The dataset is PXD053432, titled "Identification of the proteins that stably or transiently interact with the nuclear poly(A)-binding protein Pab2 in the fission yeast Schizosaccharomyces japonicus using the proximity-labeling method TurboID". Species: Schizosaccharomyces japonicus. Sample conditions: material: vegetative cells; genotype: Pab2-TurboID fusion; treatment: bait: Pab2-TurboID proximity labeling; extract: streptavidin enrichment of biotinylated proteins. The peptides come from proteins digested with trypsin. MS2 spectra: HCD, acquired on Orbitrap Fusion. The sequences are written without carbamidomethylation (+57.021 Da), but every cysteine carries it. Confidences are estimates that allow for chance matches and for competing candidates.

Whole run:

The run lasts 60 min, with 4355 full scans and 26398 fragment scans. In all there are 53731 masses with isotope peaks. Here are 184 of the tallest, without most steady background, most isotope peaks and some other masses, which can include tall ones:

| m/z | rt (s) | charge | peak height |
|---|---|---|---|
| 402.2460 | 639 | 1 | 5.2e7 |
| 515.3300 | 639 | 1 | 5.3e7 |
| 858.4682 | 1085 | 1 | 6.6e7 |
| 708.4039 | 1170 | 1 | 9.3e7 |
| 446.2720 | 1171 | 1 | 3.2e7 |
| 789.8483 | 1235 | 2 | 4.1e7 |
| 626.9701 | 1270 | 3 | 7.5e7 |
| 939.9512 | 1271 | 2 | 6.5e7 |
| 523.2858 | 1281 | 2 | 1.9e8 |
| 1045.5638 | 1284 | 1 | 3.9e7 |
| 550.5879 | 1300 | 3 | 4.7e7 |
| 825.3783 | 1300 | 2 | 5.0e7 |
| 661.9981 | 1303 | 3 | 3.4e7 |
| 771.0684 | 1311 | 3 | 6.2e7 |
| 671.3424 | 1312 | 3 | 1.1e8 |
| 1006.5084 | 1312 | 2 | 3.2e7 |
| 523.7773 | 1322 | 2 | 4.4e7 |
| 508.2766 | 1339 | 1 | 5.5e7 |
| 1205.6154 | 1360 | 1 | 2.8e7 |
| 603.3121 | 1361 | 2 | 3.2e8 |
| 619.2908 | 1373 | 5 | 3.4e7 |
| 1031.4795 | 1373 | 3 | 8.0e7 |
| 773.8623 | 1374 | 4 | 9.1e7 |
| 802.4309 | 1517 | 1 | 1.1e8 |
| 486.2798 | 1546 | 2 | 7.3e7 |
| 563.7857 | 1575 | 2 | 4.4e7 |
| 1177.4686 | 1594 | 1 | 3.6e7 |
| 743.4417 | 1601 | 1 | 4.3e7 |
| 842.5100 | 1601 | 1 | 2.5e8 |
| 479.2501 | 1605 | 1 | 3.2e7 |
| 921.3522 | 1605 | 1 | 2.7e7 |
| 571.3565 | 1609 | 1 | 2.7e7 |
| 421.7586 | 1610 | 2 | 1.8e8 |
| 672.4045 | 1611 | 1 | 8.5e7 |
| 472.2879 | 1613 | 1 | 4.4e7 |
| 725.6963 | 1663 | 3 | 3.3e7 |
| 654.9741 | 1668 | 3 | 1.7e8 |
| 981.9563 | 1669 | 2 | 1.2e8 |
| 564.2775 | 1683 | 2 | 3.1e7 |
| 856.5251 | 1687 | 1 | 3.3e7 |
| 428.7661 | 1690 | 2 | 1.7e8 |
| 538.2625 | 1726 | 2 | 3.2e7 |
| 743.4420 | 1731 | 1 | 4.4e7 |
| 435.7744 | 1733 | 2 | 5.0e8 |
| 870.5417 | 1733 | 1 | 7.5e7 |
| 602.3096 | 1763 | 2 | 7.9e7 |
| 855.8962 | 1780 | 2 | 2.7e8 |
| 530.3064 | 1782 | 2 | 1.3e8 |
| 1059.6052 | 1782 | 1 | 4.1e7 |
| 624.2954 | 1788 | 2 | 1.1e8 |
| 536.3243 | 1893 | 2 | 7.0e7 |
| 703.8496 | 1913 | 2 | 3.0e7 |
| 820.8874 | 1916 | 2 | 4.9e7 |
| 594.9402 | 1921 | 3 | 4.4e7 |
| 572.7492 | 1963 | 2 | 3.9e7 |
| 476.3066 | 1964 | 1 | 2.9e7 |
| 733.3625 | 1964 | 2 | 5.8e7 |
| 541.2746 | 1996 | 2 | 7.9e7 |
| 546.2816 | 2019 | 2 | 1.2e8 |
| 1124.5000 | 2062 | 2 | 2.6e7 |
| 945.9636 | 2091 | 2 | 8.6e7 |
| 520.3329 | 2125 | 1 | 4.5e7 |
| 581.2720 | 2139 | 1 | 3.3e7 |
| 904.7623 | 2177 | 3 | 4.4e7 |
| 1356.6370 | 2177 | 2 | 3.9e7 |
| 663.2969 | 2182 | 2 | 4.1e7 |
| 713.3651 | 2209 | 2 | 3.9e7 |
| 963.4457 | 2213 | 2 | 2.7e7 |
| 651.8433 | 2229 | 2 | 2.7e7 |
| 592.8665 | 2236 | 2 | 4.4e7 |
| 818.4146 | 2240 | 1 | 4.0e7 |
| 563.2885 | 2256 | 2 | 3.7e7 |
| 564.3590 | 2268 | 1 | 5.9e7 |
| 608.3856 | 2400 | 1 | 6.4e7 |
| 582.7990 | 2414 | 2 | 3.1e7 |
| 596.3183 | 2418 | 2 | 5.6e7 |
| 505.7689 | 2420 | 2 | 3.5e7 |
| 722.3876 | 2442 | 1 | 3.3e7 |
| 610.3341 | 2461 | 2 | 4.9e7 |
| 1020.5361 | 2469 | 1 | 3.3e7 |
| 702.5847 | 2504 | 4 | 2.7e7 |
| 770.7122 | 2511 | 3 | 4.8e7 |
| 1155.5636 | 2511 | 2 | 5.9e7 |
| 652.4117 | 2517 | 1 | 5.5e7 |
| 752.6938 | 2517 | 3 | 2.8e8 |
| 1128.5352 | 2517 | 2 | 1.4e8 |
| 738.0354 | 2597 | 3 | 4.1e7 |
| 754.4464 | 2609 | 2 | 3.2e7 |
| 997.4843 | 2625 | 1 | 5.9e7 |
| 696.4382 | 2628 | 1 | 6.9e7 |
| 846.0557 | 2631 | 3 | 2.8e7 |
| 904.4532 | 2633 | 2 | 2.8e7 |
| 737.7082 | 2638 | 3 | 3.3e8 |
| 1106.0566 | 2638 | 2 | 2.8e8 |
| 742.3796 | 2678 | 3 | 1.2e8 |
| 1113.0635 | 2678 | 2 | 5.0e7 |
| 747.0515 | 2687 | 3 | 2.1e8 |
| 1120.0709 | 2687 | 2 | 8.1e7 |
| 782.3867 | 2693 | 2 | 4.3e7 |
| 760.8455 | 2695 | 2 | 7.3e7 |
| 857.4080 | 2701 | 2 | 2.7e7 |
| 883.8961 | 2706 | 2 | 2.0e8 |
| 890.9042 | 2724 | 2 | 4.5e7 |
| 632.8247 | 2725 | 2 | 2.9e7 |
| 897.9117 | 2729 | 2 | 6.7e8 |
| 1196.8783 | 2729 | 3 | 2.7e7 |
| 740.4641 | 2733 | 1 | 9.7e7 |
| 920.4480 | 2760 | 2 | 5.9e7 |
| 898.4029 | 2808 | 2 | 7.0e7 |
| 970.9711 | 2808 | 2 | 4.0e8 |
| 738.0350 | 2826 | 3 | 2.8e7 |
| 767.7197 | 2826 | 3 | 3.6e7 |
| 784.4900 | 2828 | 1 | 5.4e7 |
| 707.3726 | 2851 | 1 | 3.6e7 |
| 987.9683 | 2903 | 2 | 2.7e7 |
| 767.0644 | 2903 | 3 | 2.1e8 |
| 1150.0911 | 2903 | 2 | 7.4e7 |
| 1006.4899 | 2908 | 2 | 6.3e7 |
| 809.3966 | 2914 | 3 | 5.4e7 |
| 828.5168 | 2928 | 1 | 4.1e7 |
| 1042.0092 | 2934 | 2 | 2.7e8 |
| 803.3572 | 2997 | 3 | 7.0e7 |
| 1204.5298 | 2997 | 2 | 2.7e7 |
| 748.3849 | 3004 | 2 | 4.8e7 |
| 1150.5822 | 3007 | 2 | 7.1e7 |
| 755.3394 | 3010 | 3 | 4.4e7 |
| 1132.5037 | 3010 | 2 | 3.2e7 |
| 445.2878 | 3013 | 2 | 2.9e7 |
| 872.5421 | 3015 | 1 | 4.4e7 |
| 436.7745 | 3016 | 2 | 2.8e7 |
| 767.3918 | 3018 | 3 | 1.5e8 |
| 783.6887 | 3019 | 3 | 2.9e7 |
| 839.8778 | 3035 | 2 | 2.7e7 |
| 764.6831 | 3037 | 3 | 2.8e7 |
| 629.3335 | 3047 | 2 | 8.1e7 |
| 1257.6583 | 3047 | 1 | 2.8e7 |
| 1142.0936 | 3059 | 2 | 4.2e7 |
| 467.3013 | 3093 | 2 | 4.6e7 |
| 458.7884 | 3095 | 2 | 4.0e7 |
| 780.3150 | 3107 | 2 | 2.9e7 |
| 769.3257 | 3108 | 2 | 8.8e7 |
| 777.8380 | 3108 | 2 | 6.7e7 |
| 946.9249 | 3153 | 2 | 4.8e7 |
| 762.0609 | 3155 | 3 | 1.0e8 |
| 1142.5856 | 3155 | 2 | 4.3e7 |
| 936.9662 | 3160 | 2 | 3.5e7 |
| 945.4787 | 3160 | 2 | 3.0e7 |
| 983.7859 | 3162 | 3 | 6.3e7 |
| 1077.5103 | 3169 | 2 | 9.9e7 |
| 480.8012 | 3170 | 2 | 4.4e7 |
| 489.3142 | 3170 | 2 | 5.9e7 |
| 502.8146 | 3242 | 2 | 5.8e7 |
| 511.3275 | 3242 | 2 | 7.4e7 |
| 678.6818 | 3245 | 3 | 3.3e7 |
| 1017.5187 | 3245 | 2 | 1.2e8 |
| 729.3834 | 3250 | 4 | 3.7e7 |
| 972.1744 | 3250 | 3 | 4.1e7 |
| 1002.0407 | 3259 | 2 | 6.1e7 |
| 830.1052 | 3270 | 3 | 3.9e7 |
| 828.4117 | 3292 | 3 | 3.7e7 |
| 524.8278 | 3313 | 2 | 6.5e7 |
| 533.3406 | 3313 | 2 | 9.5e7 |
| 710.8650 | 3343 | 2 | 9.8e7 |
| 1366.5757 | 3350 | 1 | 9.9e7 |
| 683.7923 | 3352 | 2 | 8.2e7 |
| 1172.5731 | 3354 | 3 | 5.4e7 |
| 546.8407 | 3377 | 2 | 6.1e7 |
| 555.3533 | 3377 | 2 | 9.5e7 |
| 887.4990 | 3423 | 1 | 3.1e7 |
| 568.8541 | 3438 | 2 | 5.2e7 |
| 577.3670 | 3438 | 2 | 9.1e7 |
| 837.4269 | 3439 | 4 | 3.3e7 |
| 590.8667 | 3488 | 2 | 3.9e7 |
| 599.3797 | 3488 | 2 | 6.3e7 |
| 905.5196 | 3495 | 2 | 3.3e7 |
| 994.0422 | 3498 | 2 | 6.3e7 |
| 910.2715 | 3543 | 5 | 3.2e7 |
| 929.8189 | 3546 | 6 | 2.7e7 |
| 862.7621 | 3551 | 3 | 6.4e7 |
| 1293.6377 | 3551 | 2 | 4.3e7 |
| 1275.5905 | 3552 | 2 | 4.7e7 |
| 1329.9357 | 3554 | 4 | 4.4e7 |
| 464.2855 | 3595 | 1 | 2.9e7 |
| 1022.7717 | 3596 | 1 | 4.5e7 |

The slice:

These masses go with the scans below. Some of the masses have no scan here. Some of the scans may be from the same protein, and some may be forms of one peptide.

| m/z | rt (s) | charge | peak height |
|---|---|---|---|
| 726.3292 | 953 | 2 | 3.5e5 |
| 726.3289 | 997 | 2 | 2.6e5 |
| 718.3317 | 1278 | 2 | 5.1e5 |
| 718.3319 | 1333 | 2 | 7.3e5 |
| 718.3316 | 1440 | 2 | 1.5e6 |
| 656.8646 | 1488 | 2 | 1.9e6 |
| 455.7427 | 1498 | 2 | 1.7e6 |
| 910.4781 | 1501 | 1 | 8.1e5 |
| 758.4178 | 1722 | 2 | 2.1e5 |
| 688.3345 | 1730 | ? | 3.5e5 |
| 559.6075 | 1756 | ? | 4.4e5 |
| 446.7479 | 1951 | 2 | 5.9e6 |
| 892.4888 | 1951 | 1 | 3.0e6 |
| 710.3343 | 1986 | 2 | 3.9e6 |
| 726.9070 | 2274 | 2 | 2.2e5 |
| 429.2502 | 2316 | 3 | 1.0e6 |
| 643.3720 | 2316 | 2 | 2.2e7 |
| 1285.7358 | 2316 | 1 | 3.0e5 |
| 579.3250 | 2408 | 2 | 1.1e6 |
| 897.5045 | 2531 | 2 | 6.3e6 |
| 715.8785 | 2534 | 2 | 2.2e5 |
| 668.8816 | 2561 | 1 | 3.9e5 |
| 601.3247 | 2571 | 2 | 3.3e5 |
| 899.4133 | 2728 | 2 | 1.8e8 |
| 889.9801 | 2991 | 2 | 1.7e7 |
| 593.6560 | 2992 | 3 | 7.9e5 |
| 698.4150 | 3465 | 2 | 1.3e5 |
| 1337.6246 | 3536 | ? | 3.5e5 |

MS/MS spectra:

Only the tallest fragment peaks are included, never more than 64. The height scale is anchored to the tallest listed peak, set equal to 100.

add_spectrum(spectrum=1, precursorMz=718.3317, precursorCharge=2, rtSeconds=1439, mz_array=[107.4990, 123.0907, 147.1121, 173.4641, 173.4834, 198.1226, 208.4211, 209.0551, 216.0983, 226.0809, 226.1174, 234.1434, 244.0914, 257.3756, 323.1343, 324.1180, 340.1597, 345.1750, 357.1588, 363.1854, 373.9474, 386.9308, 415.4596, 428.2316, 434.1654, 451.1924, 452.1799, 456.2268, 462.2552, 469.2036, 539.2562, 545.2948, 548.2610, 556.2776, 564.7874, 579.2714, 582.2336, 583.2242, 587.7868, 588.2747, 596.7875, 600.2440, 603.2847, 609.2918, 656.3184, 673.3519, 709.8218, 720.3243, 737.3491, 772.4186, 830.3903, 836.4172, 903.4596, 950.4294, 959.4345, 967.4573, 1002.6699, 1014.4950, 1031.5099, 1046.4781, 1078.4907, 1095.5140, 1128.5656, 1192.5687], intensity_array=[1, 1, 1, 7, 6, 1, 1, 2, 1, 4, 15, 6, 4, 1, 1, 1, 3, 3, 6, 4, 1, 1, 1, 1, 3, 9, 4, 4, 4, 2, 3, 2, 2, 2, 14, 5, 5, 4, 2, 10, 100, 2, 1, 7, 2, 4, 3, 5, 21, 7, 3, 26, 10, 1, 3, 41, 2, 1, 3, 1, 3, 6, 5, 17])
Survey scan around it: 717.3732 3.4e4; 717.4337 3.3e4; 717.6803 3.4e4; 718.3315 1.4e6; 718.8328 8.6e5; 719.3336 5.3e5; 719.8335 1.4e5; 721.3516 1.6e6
Top candidate: ENPQMVQM[+15.9949]VESK
Match confidence: 0.99
Competing matches: nothing close
Source protein: Nucleosome assembly protein Nap2 (nap2, B6JX16)
Explained peaks: [(596.7875, "y_10 2+"), (967.4573, "y_8"), (836.4172, "y_7"), (737.3491, "y_6"), (1192.5687, "y_10"), (226.1174, "int PQ"), (564.7874, "y_10-CH4SO 2+"), (588.2747, "y_10-NH3 2+"), (903.4596, "y_8-CH4SO"), (451.1924, "b_4-H2O"), (772.4186, "y_7-CH4SO"), (609.2918, "y_5"), (234.1434, "y_2"), (357.1588, "int PQM"), (1095.5140, "y_9"), (1128.5656, "y_10-CH4SO"), (720.3243, "y_6-NH3"), (582.2336, "b_5-H2O"), (452.1799, "b_4-NH3"), (363.1854, "y_3"), (244.0914, "b_2"), (462.2552, "y_4"), (673.3519, "y_6-CH4SO"), (456.2268, "int PQMV"), (226.0809, "b_2-H2O"), (1078.4907, "y_9-NH3"), (345.1750, "y_3-H2O"), (539.2562, "y_9-H2O 2+"), (340.1597, "int NPQ"), (709.8218, "precursor-NH3 2+"), (600.2440, "b_5"), (469.2036, "b_4"), (548.2610, "y_9 2+"), (545.2948, "y_5-CH4SO"), (587.7868, "y_10-H2O 2+"), (198.1226, "int PQ-CO"), (323.1343, "b_3-H2O"), (950.4294, "y_8-NH3"), (147.1121, "y_1"), (216.0983, "a_2"), (324.1180, "b_3-NH3")]

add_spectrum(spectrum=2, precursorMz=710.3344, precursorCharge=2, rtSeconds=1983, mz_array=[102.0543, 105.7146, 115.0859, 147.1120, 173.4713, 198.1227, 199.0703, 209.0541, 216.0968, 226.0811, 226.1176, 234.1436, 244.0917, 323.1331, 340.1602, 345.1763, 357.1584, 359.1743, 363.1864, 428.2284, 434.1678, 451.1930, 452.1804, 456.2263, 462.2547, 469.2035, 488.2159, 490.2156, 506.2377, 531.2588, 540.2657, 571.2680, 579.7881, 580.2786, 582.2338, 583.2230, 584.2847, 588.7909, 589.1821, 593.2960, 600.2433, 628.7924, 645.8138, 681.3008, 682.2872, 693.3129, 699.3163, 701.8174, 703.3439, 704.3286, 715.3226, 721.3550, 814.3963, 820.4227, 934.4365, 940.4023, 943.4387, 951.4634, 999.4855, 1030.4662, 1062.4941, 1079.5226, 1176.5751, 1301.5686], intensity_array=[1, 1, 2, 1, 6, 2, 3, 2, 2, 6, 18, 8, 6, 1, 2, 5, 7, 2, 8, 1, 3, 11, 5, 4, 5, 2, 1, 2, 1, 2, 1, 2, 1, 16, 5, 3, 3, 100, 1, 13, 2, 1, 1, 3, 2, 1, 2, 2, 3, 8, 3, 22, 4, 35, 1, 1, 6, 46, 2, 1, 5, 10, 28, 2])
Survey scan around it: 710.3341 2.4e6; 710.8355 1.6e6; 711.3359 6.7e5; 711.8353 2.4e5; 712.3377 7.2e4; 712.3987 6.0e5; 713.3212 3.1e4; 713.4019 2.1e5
Compared with scan 1, this peptide measures about 15.99 Da lighter. The peaks in common include that scan's b_2, b_4, b_5, y_1, y_2, y_3 and y_4. Shifted by that mass: scan 1's y_5 to 593.2960, y_6 to 721.3550, y_7 to 820.4227, y_8 to 951.4634, y_9 to 1079.5226.
Top candidate: ENPQMVQMVESK
Match confidence: 0.99
Competing matches: nothing close
Source protein: Nucleosome assembly protein Nap2 (nap2, B6JX16)
Explained peaks: [(588.7909, "y_10 2+"), (951.4634, "y_8"), (820.4227, "y_7"), (1176.5751, "y_10"), (721.3550, "y_6"), (226.1176, "int PQ"), (580.2786, "y_10-NH3 2+"), (593.2960, "y_5"), (451.1930, "b_4-H2O"), (1079.5226, "y_9"), (704.3286, "y_6-NH3"), (363.1864, "y_3"), (234.1436, "y_2"), (357.1584, "int PQM"), (226.0811, "b_2-H2O"), (244.0917, "b_2"), (462.2547, "y_4"), (345.1763, "y_3-H2O"), (1062.4941, "y_9-NH3"), (582.2338, "b_5-H2O"), (452.1804, "b_4-NH3"), (456.2263, "int PQMV"), (715.3226, "int PQMVQM"), (583.2230, "b_5-NH3"), (584.2847, "int PQMVQ"), (703.3439, "y_6-H2O"), (681.3008, "b_6-H2O"), (490.2156, "int MVQM"), (198.1227, "int PQ-CO"), (359.1743, "int QMV"), (701.8174, "precursor-NH3 2+"), (469.2035, "b_4"), (340.1602, "int NPQ"), (600.2433, "b_5"), (531.2588, "y_9-H2O 2+"), (682.2872, "b_6-NH3"), (699.3163, "b_6"), (216.0968, "a_2"), (102.0543, "a_1"), (579.7881, "y_10-H2O 2+"), (540.2657, "y_9 2+"), (645.8138, "y_11 2+"), (323.1331, "b_3-H2O"), (147.1120, "y_1"), (940.4023, "b_8-H2O"), (488.2159, "int QMVE"), (934.4365, "y_8-NH3")]

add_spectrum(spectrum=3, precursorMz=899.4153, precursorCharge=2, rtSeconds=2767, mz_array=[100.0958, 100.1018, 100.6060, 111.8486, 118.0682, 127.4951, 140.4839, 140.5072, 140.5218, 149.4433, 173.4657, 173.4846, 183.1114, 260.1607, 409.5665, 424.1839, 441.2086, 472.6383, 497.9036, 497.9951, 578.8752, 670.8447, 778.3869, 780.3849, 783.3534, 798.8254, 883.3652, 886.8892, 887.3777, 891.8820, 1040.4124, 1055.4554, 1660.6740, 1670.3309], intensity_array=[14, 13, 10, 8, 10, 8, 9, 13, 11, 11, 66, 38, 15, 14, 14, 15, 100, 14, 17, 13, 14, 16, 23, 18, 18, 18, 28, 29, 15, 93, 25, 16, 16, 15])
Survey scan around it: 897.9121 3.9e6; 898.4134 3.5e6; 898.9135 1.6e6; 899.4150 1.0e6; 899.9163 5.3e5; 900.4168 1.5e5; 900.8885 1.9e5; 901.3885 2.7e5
Top candidate: no reliable match

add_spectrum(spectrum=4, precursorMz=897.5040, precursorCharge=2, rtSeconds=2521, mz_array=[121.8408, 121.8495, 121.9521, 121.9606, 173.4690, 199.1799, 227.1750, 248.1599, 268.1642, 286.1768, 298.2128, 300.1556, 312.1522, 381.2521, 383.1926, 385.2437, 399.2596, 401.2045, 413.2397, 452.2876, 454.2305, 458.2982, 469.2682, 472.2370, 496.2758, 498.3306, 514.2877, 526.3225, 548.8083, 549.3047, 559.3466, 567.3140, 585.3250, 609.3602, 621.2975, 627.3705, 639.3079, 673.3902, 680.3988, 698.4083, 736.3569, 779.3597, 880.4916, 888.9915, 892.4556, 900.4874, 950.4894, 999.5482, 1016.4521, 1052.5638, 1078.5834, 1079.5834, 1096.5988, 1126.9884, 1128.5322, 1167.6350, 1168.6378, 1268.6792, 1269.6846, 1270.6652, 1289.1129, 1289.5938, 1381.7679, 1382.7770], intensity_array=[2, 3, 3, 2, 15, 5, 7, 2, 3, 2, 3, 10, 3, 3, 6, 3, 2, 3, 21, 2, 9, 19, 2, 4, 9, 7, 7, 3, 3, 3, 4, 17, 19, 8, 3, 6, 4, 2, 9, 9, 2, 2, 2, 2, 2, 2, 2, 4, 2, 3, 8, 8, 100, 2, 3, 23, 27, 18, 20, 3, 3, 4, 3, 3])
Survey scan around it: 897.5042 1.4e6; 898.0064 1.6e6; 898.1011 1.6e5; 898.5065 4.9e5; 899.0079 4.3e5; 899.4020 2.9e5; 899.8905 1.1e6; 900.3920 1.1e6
Top candidate: ILADLTAPTPQNTPLTK
Match confidence: 0.99
Competing matches: nothing close
Source protein: Nucleosome assembly protein Nap2 (nap2, B6JX16)
Explained peaks: [(1096.5988, "y_10"), (1168.6378, "y_11 iso1"), (1167.6350, "y_11"), (413.2397, "b_4"), (1269.6846, "y_12 iso1"), (458.2982, "y_4"), (1268.6792, "y_12"), (300.1556, "int LAD"), (698.4083, "b_7"), (680.3988, "b_7-H2O"), (1079.5834, "y_10-NH3"), (609.3602, "b_6-H2O"), (1078.5834, "y_10-H2O"), (227.1750, "b_2"), (498.3306, "a_5"), (627.3705, "b_6"), (199.1799, "a_2"), (999.5482, "y_9"), (639.3079, "int PTPQNT"), (559.3466, "y_5"), (549.3047, "y_10 2+ iso1"), (298.2128, "b_3"), (385.2437, "a_4"), (526.3225, "b_5"), (1382.7770, "y_13 iso1"), (268.1642, "int LTA-H2O"), (401.2045, "int ADLT"), (548.8083, "y_10 2+"), (1381.7679, "y_13"), (673.3902, "y_6"), (286.1768, "int LTA"), (888.9915, "precursor-NH3 2+"), (880.4916, "y_8-H2O"), (248.1599, "y_2")]

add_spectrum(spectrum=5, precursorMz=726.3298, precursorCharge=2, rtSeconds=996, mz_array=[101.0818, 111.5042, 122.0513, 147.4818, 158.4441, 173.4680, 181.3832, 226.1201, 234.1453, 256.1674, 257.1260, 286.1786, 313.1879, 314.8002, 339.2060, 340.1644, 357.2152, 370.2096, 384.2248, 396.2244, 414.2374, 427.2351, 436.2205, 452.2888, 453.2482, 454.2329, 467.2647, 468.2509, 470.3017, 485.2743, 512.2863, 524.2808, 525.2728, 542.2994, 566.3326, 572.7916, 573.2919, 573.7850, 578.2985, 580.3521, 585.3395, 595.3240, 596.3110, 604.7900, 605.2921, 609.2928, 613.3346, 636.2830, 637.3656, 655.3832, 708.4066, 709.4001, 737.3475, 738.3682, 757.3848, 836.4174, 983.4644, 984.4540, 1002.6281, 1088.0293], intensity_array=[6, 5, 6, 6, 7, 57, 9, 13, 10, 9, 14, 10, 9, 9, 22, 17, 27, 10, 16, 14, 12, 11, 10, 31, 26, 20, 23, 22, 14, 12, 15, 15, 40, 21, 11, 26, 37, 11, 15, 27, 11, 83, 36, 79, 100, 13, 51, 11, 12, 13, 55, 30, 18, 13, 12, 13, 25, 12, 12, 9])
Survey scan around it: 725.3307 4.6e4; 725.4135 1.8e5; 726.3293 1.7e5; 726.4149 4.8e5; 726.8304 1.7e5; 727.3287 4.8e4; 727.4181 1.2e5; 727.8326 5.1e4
Compared with scan 1, the neutral mass is about 16.00 Da heavier. Recurring here: scan 1's y_2, y_5, y_6 and y_7. Moved by the same mass, divided by the ion's charge: scan 1's y_8 to 983.4644, y_10 2+ to 604.7900.
Top candidate: ENPQM[+15.9949]VQM[+15.9949]VESK
Match confidence: 0.90
Competing matches: nothing close
Source protein: Nucleosome assembly protein Nap2 (nap2, B6JX16)
Explained peaks: [(605.2921, "y_10 2+ iso1"), (604.7900, "y_10 2+"), (573.2919, "y_10-CH4SO 2+ iso1"), (572.7916, "y_10-CH4SO 2+"), (983.4644, "y_8"), (737.3475, "y_6"), (836.4174, "y_7"), (609.2928, "y_5"), (234.1453, "y_2")]

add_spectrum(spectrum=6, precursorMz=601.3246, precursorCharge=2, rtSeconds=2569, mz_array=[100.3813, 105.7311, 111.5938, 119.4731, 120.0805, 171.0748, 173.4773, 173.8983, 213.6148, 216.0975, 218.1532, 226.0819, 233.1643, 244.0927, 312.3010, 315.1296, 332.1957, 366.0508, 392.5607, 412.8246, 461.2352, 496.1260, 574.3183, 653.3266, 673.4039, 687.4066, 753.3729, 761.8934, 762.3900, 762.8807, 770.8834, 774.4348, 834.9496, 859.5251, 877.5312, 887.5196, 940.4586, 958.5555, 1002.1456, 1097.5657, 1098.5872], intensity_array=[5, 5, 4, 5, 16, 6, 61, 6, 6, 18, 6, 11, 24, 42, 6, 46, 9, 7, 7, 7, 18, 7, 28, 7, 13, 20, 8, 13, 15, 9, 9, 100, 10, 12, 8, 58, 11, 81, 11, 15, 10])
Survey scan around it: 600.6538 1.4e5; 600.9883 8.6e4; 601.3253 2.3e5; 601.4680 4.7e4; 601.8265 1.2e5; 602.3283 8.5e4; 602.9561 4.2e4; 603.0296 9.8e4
Top candidate: NEALSLLENAK
Match confidence: 0.99
Competing matches: nothing close
Source protein: Karyopherin Kap104 (kap104, B6K5I5)
Explained peaks: [(774.4348, "y_7"), (958.5555, "y_9"), (887.5196, "y_8"), (315.1296, "b_3"), (244.0927, "b_2"), (574.3183, "y_5"), (687.4066, "y_6"), (216.0975, "a_2"), (461.2352, "y_4"), (226.0819, "b_2-H2O"), (332.1957, "y_3")]

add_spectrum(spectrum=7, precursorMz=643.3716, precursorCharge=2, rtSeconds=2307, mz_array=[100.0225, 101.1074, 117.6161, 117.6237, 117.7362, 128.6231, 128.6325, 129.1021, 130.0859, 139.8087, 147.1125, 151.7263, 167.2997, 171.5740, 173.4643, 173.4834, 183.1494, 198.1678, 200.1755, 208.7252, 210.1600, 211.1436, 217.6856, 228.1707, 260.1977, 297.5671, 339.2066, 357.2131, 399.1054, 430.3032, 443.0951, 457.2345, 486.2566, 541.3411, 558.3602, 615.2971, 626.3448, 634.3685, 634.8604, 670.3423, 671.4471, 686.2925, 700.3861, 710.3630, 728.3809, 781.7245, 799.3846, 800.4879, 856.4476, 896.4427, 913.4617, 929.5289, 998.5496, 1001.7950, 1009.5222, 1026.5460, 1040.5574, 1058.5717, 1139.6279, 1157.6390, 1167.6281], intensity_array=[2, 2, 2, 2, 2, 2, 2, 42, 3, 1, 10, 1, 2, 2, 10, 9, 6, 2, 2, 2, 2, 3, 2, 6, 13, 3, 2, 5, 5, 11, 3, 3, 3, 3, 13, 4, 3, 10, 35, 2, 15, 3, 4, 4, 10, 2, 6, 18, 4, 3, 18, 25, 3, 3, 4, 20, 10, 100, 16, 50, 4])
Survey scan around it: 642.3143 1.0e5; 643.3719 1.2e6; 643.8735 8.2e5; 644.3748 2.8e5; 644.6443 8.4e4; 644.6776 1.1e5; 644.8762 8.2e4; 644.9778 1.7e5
Top candidate: KVEEEIQGLLK
Match confidence: 0.99
Competing matches: nothing close
Source protein: Nucleosome assembly protein Nap2 (nap2, B6JX16)
Explained peaks: [(1058.5717, "y_9"), (1157.6390, "y_10"), (129.1021, "y_1-H2O"), (634.8604, "precursor-NH3 2+"), (929.5289, "y_8"), (1026.5460, "b_9"), (800.4879, "y_7"), (913.4617, "b_8"), (1139.6279, "b_10"), (671.4471, "y_6"), (260.1977, "y_2"), (558.3602, "y_5"), (430.3032, "y_4"), (728.3809, "b_6"), (147.1125, "y_1"), (634.3685, "precursor-H2O 2+"), (1040.5574, "y_9-H2O"), (228.1707, "b_2"), (357.2131, "b_3"), (1009.5222, "b_9-NH3"), (856.4476, "b_7"), (615.2971, "b_5"), (700.3861, "a_6"), (130.0859, "y_1-NH3"), (457.2345, "b_8 2+"), (211.1436, "b_2-NH3"), (998.5496, "a_9"), (896.4427, "b_8-NH3"), (486.2566, "b_4"), (210.1600, "b_2-H2O"), (101.1074, "a_1"), (200.1755, "a_2")]

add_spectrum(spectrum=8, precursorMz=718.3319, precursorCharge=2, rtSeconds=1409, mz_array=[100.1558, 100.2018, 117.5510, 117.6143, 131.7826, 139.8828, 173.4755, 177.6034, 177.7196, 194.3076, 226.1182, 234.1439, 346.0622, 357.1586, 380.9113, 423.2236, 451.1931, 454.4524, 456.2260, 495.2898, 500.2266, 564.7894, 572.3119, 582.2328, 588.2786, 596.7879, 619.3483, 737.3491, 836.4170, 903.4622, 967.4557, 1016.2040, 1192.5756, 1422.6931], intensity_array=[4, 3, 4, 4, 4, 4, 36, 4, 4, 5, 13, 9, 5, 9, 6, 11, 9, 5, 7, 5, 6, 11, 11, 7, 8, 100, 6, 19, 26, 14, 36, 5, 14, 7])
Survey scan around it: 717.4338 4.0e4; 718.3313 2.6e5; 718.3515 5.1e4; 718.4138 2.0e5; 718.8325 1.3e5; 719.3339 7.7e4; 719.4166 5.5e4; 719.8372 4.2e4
Same precursor as scan 1. Recurring here: scan 1's y_2, y_6, y_7, y_8, y_10 and y_10 2+.
Top candidate: ENPQMVQM[+15.9949]VESK
Match confidence: 0.90
Competing matches: nothing close
Source protein: Nucleosome assembly protein Nap2 (nap2, B6JX16)
Explained peaks: [(596.7879, "y_10 2+"), (967.4557, "y_8"), (836.4170, "y_7"), (737.3491, "y_6"), (903.4622, "y_8-CH4SO"), (1192.5756, "y_10"), (226.1182, "int PQ"), (564.7894, "y_10-CH4SO 2+"), (451.1931, "b_4-H2O"), (357.1586, "int PQM"), (234.1439, "y_2"), (588.2786, "y_10-NH3 2+"), (456.2260, "int PQMV"), (582.2328, "b_5-H2O")]

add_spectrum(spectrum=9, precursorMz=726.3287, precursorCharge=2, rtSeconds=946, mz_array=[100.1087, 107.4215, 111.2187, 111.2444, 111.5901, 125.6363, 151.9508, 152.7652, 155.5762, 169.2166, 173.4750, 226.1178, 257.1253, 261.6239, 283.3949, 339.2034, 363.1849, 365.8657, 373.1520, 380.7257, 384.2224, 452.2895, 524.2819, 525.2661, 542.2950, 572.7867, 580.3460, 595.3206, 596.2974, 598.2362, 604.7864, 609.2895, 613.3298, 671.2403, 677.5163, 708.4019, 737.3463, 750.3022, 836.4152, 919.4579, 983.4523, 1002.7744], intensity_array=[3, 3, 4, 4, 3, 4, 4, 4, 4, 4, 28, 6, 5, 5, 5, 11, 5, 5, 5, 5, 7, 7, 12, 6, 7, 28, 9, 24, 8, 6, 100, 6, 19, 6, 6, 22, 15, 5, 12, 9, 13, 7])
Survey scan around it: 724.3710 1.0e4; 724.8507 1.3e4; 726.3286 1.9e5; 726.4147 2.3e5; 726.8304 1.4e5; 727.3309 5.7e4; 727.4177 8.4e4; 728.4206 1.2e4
The same precursor as scan 5. Shared peaks include scan 5's y_5, y_6, y_7, y_8 and y_10 2+.
Top candidate: ENPQM[+15.9949]VQM[+15.9949]VESK
Match confidence: 0.99
Competing matches: nothing close
Source protein: Nucleosome assembly protein Nap2 (nap2, B6JX16)
Explained peaks: [(604.7864, "y_10 2+"), (572.7867, "y_10-CH4SO 2+"), (737.3463, "y_6"), (983.4523, "y_8"), (836.4152, "y_7"), (919.4579, "y_8-CH4SO"), (609.2895, "y_5"), (373.1520, "int PQM[+15.9949]"), (363.1849, "y_3")]

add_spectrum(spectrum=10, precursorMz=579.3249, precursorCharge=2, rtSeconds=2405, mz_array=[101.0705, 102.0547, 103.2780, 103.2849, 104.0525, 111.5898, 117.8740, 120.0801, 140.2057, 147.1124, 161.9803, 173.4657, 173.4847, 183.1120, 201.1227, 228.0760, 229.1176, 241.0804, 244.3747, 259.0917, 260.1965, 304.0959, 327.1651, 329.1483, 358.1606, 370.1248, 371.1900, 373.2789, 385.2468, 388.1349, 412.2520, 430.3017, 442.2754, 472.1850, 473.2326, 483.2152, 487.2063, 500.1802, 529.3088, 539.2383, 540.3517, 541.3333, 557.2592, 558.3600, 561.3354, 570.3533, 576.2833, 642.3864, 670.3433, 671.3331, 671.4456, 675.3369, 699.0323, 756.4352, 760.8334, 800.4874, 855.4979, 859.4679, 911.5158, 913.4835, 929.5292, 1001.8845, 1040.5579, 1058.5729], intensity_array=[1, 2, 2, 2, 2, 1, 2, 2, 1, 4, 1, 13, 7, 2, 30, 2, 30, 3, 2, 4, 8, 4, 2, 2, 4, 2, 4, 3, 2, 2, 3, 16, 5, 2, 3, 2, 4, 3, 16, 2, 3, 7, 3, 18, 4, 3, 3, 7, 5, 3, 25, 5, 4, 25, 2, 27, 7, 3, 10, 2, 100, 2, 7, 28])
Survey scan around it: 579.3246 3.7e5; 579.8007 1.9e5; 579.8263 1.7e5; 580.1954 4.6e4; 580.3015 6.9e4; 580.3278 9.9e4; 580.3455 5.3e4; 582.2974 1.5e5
Relative to scan 7, the neutral mass is about 128.09 Da lighter. Shared peaks include scan 7's y_1, y_2, y_4, y_5, y_6, y_7, y_8 and y_9. Shifted by that mass: that scan's b_3 to 229.1176 (b_2 here), b_4 to 358.1606 (b_3 here), b_5 to 487.2063 (b_4 here).
Top candidate: VEEEIQGLLK
Match confidence: 0.99
Competing matches: nothing close
Source protein: Nucleosome assembly protein Nap2 (nap2, B6JX16)
Explained peaks: [(929.5292, "y_8"), (201.1227, "a_2"), (229.1176, "b_2"), (1058.5729, "y_9"), (800.4874, "y_7"), (671.4456, "y_6"), (558.3600, "y_5"), (430.3017, "y_4"), (911.5158, "y_8-H2O"), (260.1965, "y_2"), (1040.5579, "y_9-H2O"), (541.3333, "y_5-NH3"), (358.1606, "b_3"), (259.0917, "int EE"), (487.2063, "b_4"), (147.1124, "y_1"), (371.1900, "int EIQ"), (412.2520, "int IQGL"), (373.2789, "y_3"), (241.0804, "int EE-H2O"), (388.1349, "int EEE"), (370.1248, "int EEE-H2O"), (102.0547, "immonium E"), (101.0705, "immonium Q")]

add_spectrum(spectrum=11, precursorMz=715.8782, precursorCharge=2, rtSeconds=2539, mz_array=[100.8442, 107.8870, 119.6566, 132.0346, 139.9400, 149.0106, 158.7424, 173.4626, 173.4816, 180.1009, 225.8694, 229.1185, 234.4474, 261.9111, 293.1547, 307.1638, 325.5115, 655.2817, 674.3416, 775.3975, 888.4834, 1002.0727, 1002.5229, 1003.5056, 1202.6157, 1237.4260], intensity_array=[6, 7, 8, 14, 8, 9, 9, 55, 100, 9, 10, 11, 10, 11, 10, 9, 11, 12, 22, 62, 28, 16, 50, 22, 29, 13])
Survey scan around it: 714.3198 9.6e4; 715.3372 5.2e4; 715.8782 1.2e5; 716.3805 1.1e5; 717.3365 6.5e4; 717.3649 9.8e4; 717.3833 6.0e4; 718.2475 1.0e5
Top candidate: VESLNLTEAALDR
Match confidence: 0.90
Competing matches: nothing close
Source protein: RuvB-like helicase (rvb1, B6K6M0)
Explained peaks: [(775.3975, "y_7"), (1002.5229, "y_9"), (1202.6157, "y_11"), (888.4834, "y_8"), (674.3416, "y_6"), (229.1185, "b_2")]

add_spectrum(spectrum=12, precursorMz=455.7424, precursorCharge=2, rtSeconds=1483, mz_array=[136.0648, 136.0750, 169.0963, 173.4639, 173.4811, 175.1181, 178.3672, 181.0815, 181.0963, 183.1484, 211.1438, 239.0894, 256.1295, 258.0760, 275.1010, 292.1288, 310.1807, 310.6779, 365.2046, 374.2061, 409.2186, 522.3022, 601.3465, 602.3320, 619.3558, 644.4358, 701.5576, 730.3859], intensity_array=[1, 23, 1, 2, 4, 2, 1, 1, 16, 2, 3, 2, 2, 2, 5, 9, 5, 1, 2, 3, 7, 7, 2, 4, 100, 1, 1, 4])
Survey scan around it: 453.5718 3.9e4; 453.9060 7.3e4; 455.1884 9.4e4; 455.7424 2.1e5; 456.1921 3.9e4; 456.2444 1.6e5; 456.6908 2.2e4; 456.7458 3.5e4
Top candidate: YQPLYAR
Match confidence: 0.99
Competing matches: nothing close
Source protein: Nucleosome assembly protein Nap2 (nap2, B6JX16)
Explained peaks: [(619.3558, "y_5"), (136.0750, "immonium Y"), (292.1288, "b_2"), (409.2186, "y_3"), (522.3022, "y_4"), (275.1010, "b_2-NH3"), (310.1807, "y_5 2+"), (602.3320, "y_5-NH3"), (730.3859, "y_6-NH3"), (374.2061, "y_6 2+"), (211.1438, "int PL"), (183.1484, "int PL-CO"), (175.1181, "y_1")]

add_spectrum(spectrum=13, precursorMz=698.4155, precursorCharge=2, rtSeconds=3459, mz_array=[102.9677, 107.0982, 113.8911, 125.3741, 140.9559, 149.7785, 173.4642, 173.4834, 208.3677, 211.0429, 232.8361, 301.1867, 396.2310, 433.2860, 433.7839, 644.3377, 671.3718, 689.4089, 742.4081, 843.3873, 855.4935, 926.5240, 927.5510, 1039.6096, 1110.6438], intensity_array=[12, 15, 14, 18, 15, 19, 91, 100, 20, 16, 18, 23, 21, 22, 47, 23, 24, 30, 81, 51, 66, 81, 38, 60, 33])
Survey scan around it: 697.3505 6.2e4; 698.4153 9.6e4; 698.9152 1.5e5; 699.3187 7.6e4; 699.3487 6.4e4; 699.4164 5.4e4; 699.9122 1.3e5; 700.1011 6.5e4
Top candidate: TALALAIAQELGPK
Match confidence: 0.99
Competing matches: nothing close
Source protein: RuvB-like helicase (rvb1, B6K6M0)
Explained peaks: [(926.5240, "y_9"), (742.4081, "y_7"), (855.4935, "y_8"), (1039.6096, "y_10"), (1110.6438, "y_11"), (689.4089, "precursor-H2O 2+"), (671.3718, "y_6"), (301.1867, "y_3")]

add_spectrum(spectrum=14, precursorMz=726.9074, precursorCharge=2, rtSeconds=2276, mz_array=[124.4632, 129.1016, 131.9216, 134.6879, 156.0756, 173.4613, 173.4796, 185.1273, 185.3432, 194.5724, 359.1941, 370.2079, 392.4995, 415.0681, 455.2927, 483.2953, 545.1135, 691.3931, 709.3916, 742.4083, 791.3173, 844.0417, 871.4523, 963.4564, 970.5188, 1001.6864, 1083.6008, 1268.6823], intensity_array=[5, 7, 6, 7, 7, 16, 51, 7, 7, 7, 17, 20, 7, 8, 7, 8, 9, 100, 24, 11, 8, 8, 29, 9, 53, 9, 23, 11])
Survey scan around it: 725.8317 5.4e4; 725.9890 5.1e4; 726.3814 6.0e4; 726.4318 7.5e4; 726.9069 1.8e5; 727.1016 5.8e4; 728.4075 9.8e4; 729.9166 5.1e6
Top candidate: IAGQIVELAAQPDK
Match confidence: 0.90
Competing matches: nothing close
Source protein: ATP-dependent RNA helicase DOB1 (mtl1, B6K2B4)
Explained peaks: [(970.5188, "y_9"), (871.4523, "y_8"), (1083.6008, "y_10"), (370.2079, "b_4"), (359.1941, "y_3"), (1268.6823, "y_12"), (742.4083, "y_7"), (483.2953, "b_5"), (185.1273, "b_2"), (129.1016, "y_1-H2O")]

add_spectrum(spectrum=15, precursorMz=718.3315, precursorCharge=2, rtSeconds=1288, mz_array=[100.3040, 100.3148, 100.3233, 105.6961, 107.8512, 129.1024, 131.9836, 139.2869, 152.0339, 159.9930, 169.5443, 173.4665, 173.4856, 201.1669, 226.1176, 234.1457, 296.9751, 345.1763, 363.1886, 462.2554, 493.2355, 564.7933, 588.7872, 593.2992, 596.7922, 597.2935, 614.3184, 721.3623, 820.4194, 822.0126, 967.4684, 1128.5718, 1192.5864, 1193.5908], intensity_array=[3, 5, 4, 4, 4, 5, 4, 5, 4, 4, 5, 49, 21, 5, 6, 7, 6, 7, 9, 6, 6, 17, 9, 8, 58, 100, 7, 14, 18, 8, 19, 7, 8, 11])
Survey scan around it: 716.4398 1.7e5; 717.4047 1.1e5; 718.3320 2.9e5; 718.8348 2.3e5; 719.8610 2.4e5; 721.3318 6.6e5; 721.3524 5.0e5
The same precursor as scan 1, but 3 min earlier. A modification may sit on another residue here, which would move the fragments between the two sites. The peaks in common include scan 1's y_2, y_3, y_4, y_8, y_10 and y_10 2+.
Top candidate: ENPQM[+15.9949]VQMVESK
Match confidence: 0.99
Competing matches: nothing close
Source protein: Nucleosome assembly protein Nap2 (nap2, B6JX16)
Explained peaks: [(596.7922, "y_10 2+"), (967.4684, "y_8"), (820.4194, "y_7"), (564.7933, "y_10-CH4SO 2+"), (721.3623, "y_6"), (1193.5908, "y_10 iso1"), (363.1886, "y_3"), (1192.5864, "y_10"), (593.2992, "y_5"), (345.1763, "y_3-H2O"), (1128.5718, "y_10-CH4SO"), (234.1457, "y_2"), (462.2554, "y_4"), (129.1024, "y_1-H2O")]

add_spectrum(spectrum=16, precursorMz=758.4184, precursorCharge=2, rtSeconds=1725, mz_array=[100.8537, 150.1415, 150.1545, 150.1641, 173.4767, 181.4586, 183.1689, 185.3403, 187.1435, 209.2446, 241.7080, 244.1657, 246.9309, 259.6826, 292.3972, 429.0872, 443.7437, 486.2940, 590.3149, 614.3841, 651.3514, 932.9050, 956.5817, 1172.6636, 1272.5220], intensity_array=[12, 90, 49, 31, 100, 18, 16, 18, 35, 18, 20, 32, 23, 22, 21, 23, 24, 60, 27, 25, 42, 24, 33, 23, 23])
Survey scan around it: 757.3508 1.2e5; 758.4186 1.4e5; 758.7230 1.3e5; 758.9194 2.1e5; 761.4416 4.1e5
Top candidate: unknown

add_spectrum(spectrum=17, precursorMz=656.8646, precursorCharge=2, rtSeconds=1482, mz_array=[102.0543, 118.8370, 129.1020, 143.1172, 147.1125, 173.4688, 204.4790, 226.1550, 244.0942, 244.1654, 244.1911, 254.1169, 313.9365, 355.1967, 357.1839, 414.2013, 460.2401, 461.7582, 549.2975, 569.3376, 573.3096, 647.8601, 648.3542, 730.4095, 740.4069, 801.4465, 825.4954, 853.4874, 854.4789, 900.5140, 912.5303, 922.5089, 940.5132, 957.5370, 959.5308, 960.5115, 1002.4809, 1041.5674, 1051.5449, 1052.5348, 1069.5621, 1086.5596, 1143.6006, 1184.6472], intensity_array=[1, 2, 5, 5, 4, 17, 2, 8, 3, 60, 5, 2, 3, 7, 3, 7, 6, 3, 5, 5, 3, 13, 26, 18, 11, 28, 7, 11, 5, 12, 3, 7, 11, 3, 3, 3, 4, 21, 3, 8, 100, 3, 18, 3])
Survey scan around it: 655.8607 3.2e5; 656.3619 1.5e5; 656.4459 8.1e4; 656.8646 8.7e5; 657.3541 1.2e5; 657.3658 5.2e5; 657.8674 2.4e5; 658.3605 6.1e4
Top candidate: RAEIVNGLSEPK
Match confidence: 0.99
Competing matches: nothing close
Source protein: Nucleosome assembly protein Nap2 (nap2, B6JX16)
Explained peaks: [(1069.5621, "b_10"), (244.1654, "y_2"), (648.3542, "precursor-NH3 2+"), (1041.5674, "a_10"), (647.8601, "precursor-H2O 2+"), (740.4069, "b_7"), (940.5132, "b_9"), (853.4874, "b_8"), (226.1550, "y_2-H2O"), (1052.5348, "b_10-NH3"), (355.1967, "y_3-H2O"), (922.5089, "b_9-H2O"), (825.4954, "a_8"), (460.2401, "y_4"), (569.3376, "b_5"), (129.1020, "y_1-H2O"), (147.1125, "y_1"), (1051.5449, "b_10-H2O"), (357.1839, "b_3"), (461.7582, "b_9-H2O 2+"), (912.5303, "a_9"), (102.0543, "immonium E")]
Likely interfering peptide: AVGGEVAGGSTLAPK, charge 2, m/z 657.36; its peaks: y_8 730.4095, y_9 801.4465, y_10 900.5140, y_13 1143.6006

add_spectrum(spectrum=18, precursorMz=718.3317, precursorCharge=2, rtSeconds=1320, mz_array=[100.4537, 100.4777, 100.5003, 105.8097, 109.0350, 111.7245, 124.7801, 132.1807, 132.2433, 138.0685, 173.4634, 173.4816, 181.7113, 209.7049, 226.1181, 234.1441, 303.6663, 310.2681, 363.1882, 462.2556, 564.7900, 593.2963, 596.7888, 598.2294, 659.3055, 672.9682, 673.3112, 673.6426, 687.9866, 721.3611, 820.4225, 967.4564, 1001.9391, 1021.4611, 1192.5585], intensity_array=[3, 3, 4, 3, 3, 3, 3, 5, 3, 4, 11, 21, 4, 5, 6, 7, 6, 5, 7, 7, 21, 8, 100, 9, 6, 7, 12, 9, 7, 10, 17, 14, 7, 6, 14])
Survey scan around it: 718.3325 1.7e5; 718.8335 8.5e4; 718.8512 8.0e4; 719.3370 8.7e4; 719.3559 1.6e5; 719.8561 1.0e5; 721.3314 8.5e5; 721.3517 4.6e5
Same precursor as scan 1, but 2 min earlier. A modification may sit on another residue here, which would move the fragments between the two sites. Shared peaks include that scan's y_2, y_3, y_4, y_8, y_10 and y_10 2+.
Top candidate: ENPQM[+15.9949]VQMVESK
Match confidence: 0.99
Competing matches: nothing close
Source protein: Nucleosome assembly protein Nap2 (nap2, B6JX16)
Explained peaks: [(596.7888, "y_10 2+"), (564.7900, "y_10-CH4SO 2+"), (820.4225, "y_7"), (967.4564, "y_8"), (1192.5585, "y_10"), (721.3611, "y_6"), (598.2294, "b_5-H2O"), (593.2963, "y_5"), (234.1441, "y_2"), (363.1882, "y_3"), (462.2556, "y_4"), (226.1181, "int PQ")]

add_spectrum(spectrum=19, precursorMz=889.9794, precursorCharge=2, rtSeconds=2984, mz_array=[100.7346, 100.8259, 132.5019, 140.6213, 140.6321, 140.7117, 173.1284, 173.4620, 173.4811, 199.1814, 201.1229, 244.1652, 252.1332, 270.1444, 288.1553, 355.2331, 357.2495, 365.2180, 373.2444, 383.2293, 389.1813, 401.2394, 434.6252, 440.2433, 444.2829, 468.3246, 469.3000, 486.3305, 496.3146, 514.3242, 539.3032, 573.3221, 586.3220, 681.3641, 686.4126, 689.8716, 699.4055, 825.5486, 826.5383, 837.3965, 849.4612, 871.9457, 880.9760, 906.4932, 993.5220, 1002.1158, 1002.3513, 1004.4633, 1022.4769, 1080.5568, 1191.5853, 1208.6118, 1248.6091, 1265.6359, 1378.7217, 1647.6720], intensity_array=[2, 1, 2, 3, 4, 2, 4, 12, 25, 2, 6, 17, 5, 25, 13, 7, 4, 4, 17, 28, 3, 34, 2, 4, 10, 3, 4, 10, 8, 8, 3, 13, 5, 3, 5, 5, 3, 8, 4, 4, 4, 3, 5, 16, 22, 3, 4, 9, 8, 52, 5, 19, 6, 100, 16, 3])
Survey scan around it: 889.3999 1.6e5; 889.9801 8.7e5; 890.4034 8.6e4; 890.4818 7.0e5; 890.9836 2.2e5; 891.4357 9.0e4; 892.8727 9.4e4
Top candidate: LSSLIGQSSGYIESLPK
Match confidence: 0.99
Competing matches: nothing close
Source protein: Nucleosome assembly protein Nap2 (nap2, B6JX16)
Explained peaks: [(1265.6359, "y_12"), (1080.5568, "y_10"), (401.2394, "b_4"), (383.2293, "b_4-H2O"), (270.1444, "b_3-H2O"), (993.5220, "y_9"), (1208.6118, "y_11"), (244.1652, "y_2"), (373.2444, "a_4"), (1378.7217, "y_13"), (906.4932, "y_8"), (573.3221, "y_5"), (288.1553, "b_3"), (444.2829, "y_4"), (486.3305, "a_5"), (514.3242, "b_5"), (496.3146, "b_5-H2O"), (201.1229, "b_2"), (1248.6091, "y_12-NH3"), (1191.5853, "y_11-NH3"), (689.8716, "y_13 2+"), (686.4126, "y_6"), (880.9760, "precursor-H2O 2+"), (173.1284, "a_2"), (357.2495, "y_3"), (699.4055, "b_7")]

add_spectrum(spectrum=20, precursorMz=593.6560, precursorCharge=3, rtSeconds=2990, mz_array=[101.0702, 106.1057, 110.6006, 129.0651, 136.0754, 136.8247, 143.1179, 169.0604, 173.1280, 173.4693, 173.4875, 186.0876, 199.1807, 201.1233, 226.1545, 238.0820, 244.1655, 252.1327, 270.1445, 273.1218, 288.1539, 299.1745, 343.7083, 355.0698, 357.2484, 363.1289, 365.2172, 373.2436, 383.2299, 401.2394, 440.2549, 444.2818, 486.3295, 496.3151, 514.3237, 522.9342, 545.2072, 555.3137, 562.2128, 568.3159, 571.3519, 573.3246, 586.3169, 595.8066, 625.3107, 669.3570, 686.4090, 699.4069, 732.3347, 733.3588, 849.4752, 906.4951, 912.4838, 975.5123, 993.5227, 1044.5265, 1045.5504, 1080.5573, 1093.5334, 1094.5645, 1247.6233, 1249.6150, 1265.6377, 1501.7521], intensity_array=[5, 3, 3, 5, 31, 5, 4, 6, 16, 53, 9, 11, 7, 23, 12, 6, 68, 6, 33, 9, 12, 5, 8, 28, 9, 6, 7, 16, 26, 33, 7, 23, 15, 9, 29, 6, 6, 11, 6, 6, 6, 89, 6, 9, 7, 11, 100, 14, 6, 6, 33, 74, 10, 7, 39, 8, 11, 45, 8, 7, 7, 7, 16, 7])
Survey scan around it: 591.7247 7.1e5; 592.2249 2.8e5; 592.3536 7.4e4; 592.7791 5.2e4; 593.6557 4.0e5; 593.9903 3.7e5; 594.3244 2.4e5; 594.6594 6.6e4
The same neutral mass as scan 19, at another charge and at about the same time. Shared peaks include scan 19's y_3, y_4, y_5, y_6, y_8, y_9, y_10 and y_12.
Top candidate: LSSLIGQSSGYIESLPK
Match confidence: 0.99
Competing matches: nothing close
Source protein: Nucleosome assembly protein Nap2 (nap2, B6JX16)
Explained peaks: [(686.4090, "y_6"), (573.3246, "y_5"), (906.4951, "y_8"), (244.1655, "y_2"), (1080.5573, "y_10"), (993.5227, "y_9"), (849.4752, "y_7"), (401.2394, "b_4"), (270.1445, "b_3-H2O"), (136.0754, "immonium Y"), (514.3237, "b_5"), (383.2299, "b_4-H2O"), (444.2818, "y_4"), (201.1233, "b_2"), (173.1280, "a_2"), (1265.6377, "y_12"), (373.2436, "a_4"), (486.3295, "a_5"), (699.4069, "b_7"), (288.1539, "b_3"), (226.1545, "y_2-H2O"), (186.0876, "int GQ"), (555.3137, "y_5-H2O"), (912.4838, "b_10-H2O"), (595.8066, "y_11-H2O 2+"), (273.1218, "int GQS"), (357.2484, "y_3"), (496.3151, "b_5-H2O"), (343.7083, "y_6 2+"), (975.5123, "y_9-H2O"), (1247.6233, "y_12-H2O"), (101.0702, "immonium Q")]

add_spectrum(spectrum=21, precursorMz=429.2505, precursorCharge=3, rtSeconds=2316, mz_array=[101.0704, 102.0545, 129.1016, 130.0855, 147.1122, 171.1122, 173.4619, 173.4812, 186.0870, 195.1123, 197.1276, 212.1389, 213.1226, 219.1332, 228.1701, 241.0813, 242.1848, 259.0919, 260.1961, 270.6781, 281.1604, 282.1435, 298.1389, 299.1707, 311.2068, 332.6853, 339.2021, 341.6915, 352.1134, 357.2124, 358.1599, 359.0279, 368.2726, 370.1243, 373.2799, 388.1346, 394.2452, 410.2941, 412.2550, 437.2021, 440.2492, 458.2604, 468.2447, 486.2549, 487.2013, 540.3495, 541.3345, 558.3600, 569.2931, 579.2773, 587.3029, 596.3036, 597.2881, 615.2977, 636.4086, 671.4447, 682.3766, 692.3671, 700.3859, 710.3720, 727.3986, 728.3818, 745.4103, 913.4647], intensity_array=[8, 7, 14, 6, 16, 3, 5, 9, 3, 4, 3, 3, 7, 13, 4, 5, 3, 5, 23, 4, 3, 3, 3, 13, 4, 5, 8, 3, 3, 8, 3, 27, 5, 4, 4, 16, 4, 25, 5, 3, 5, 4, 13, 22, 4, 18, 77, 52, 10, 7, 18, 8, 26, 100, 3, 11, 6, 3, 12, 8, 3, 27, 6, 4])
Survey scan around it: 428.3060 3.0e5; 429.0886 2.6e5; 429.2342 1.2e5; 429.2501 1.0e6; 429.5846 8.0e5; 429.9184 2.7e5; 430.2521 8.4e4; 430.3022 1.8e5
The same neutral mass as scan 7, in a different charge state and at about the same time. Shared peaks include that scan's b_4, b_5, b_6, b_8, y_1, y_2, y_5 and y_6.
Top candidate: KVEEEIQGLLK
Match confidence: 0.99
Competing matches: nothing close
Source protein: Nucleosome assembly protein Nap2 (nap2, B6JX16)
Explained peaks: [(615.2977, "b_5"), (541.3345, "y_5-NH3"), (558.3600, "y_5"), (728.3818, "b_6"), (597.2881, "b_5-H2O"), (260.1961, "y_2"), (486.2549, "b_4"), (587.3029, "a_5"), (388.1346, "int EEE"), (147.1122, "y_1"), (129.1016, "y_1-H2O"), (468.2447, "b_4-H2O"), (299.1707, "int IQG"), (700.3859, "a_6"), (671.4447, "y_6"), (101.0704, "immonium Q"), (357.2124, "b_3"), (339.2021, "b_3-H2O"), (710.3720, "b_6-H2O"), (102.0545, "immonium E"), (130.0855, "y_1-NH3"), (412.2550, "int IQGL"), (241.0813, "int EE-H2O"), (259.0919, "int EE"), (913.4647, "b_8"), (487.2013, "int VEEE"), (373.2799, "y_3"), (370.1243, "int EEE-H2O"), (228.1701, "b_2"), (458.2604, "a_4"), (242.1848, "y_2-H2O"), (358.1599, "int VEE"), (171.1122, "int GL"), (186.0870, "int QG")]

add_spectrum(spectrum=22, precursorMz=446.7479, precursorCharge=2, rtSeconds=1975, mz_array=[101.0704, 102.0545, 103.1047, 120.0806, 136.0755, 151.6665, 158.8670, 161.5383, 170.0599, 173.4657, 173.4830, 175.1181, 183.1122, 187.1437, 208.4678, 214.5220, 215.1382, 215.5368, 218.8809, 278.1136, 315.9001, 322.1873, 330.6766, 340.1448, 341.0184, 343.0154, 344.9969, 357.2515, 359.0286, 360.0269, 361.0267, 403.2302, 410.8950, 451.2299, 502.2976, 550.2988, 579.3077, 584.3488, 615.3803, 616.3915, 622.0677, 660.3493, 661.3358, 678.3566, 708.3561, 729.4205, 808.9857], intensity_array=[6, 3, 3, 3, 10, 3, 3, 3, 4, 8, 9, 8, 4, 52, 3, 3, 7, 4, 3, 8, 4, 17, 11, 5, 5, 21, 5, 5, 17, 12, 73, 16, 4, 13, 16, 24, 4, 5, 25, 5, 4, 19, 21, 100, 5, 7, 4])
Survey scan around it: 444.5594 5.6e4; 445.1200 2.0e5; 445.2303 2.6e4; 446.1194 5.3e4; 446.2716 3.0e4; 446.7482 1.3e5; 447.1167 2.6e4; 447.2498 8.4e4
Top candidate: TIQVEFR
Match confidence: 0.98
Competing matches: nothing close
Source protein: Nucleosome assembly protein Nap2 (nap2, B6JX16)
Explained peaks: [(678.3566, "y_5"), (187.1437, "a_2"), (550.2988, "y_4"), (661.3358, "y_5-NH3"), (660.3493, "y_5-H2O"), (322.1873, "y_2"), (451.2299, "y_3"), (330.6766, "y_5-H2O 2+"), (175.1181, "y_1"), (215.1382, "b_2"), (101.0704, "immonium Q"), (102.0545, "immonium E"), (120.0806, "immonium F")]

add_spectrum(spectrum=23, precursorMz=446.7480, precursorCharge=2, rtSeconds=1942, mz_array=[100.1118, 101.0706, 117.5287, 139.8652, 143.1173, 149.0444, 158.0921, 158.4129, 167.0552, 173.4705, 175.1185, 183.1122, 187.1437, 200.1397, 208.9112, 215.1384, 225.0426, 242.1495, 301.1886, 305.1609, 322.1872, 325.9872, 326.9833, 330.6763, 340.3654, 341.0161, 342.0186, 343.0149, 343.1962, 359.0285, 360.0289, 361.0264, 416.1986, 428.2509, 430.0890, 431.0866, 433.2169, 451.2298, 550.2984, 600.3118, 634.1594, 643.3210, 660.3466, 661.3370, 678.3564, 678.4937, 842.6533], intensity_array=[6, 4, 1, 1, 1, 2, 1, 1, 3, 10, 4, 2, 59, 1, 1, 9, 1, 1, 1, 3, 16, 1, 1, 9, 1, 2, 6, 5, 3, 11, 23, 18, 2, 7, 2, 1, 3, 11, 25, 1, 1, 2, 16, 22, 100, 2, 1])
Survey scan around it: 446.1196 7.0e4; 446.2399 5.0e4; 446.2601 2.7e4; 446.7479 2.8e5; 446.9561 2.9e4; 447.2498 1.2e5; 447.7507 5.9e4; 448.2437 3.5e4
The same precursor as scan 22. Recurring here: scan 22's b_2, y_1, y_2, y_3, y_4 and y_5.
Top candidate: TIQVEFR
Match confidence: 0.99
Competing matches: nothing close
Source protein: Nucleosome assembly protein Nap2 (nap2, B6JX16)
Explained peaks: [(678.3564, "y_5"), (187.1437, "a_2"), (550.2984, "y_4"), (322.1872, "y_2"), (660.3466, "y_5-H2O"), (451.2298, "y_3"), (330.6763, "y_5-H2O 2+"), (215.1384, "b_2"), (101.0706, "immonium Q"), (175.1185, "y_1"), (343.1962, "b_3"), (305.1609, "y_2-NH3"), (433.2169, "y_3-H2O"), (242.1495, "int IQ"), (158.0921, "y_1-NH3")]

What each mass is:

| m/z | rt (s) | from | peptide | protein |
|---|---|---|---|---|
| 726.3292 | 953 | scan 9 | ENPQM[+15.9949]VQM[+15.9949]VESK | nap2 |
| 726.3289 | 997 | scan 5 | ENPQM[+15.9949]VQM[+15.9949]VESK | nap2 |
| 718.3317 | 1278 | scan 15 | ENPQM[+15.9949]VQMVESK | nap2 |
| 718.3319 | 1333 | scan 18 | ENPQM[+15.9949]VQMVESK | nap2 |
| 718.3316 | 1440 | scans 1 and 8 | ENPQMVQM[+15.9949]VESK | nap2 |
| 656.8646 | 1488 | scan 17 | RAEIVNGLSEPK | nap2 |
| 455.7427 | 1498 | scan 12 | YQPLYAR | nap2 |
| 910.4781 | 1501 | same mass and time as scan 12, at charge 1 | YQPLYAR | nap2 |
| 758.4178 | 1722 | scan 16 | unknown | - |
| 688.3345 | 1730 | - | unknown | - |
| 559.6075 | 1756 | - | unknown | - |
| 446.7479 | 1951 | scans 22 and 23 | TIQVEFR | nap2 |
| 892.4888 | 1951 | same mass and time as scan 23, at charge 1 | TIQVEFR | nap2 |
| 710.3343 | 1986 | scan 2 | ENPQMVQMVESK | nap2 |
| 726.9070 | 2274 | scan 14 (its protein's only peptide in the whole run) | IAGQIVELAAQPDK | mtl1 (rests on one peptide) |
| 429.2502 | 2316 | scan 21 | KVEEEIQGLLK | nap2 |
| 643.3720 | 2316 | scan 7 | KVEEEIQGLLK | nap2 |
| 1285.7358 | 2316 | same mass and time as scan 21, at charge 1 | KVEEEIQGLLK | nap2 |
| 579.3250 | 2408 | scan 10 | VEEEIQGLLK | nap2 |
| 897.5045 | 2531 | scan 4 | ILADLTAPTPQNTPLTK | nap2 |
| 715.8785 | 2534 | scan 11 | VESLNLTEAALDR | rvb1 |
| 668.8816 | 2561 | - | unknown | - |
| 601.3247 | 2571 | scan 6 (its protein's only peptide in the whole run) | NEALSLLENAK | kap104 (rests on one peptide) |
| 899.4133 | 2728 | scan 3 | unknown | - |
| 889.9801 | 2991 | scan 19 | LSSLIGQSSGYIESLPK | nap2 |
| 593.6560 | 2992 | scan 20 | LSSLIGQSSGYIESLPK | nap2 |
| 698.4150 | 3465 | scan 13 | TALALAIAQELGPK | rvb1 |
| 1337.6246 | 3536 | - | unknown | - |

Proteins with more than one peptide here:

- Scans 1, 2, 4, 5, 7, 8, 9, 10, 12, 15, 17, 18, 19, 20, 21, 22 and 23: 8 peptides of Nucleosome assembly protein Nap2 (nap2, B6JX16). These scans cover residues 11-27, 50-89, 107-113 and 127-145 of its 379 residues.
- Scans 11 and 13: 2 peptides of RuvB-like helicase (rvb1, B6K6M0). These scans cover residues 78-91 and 382-394 of its 456 residues.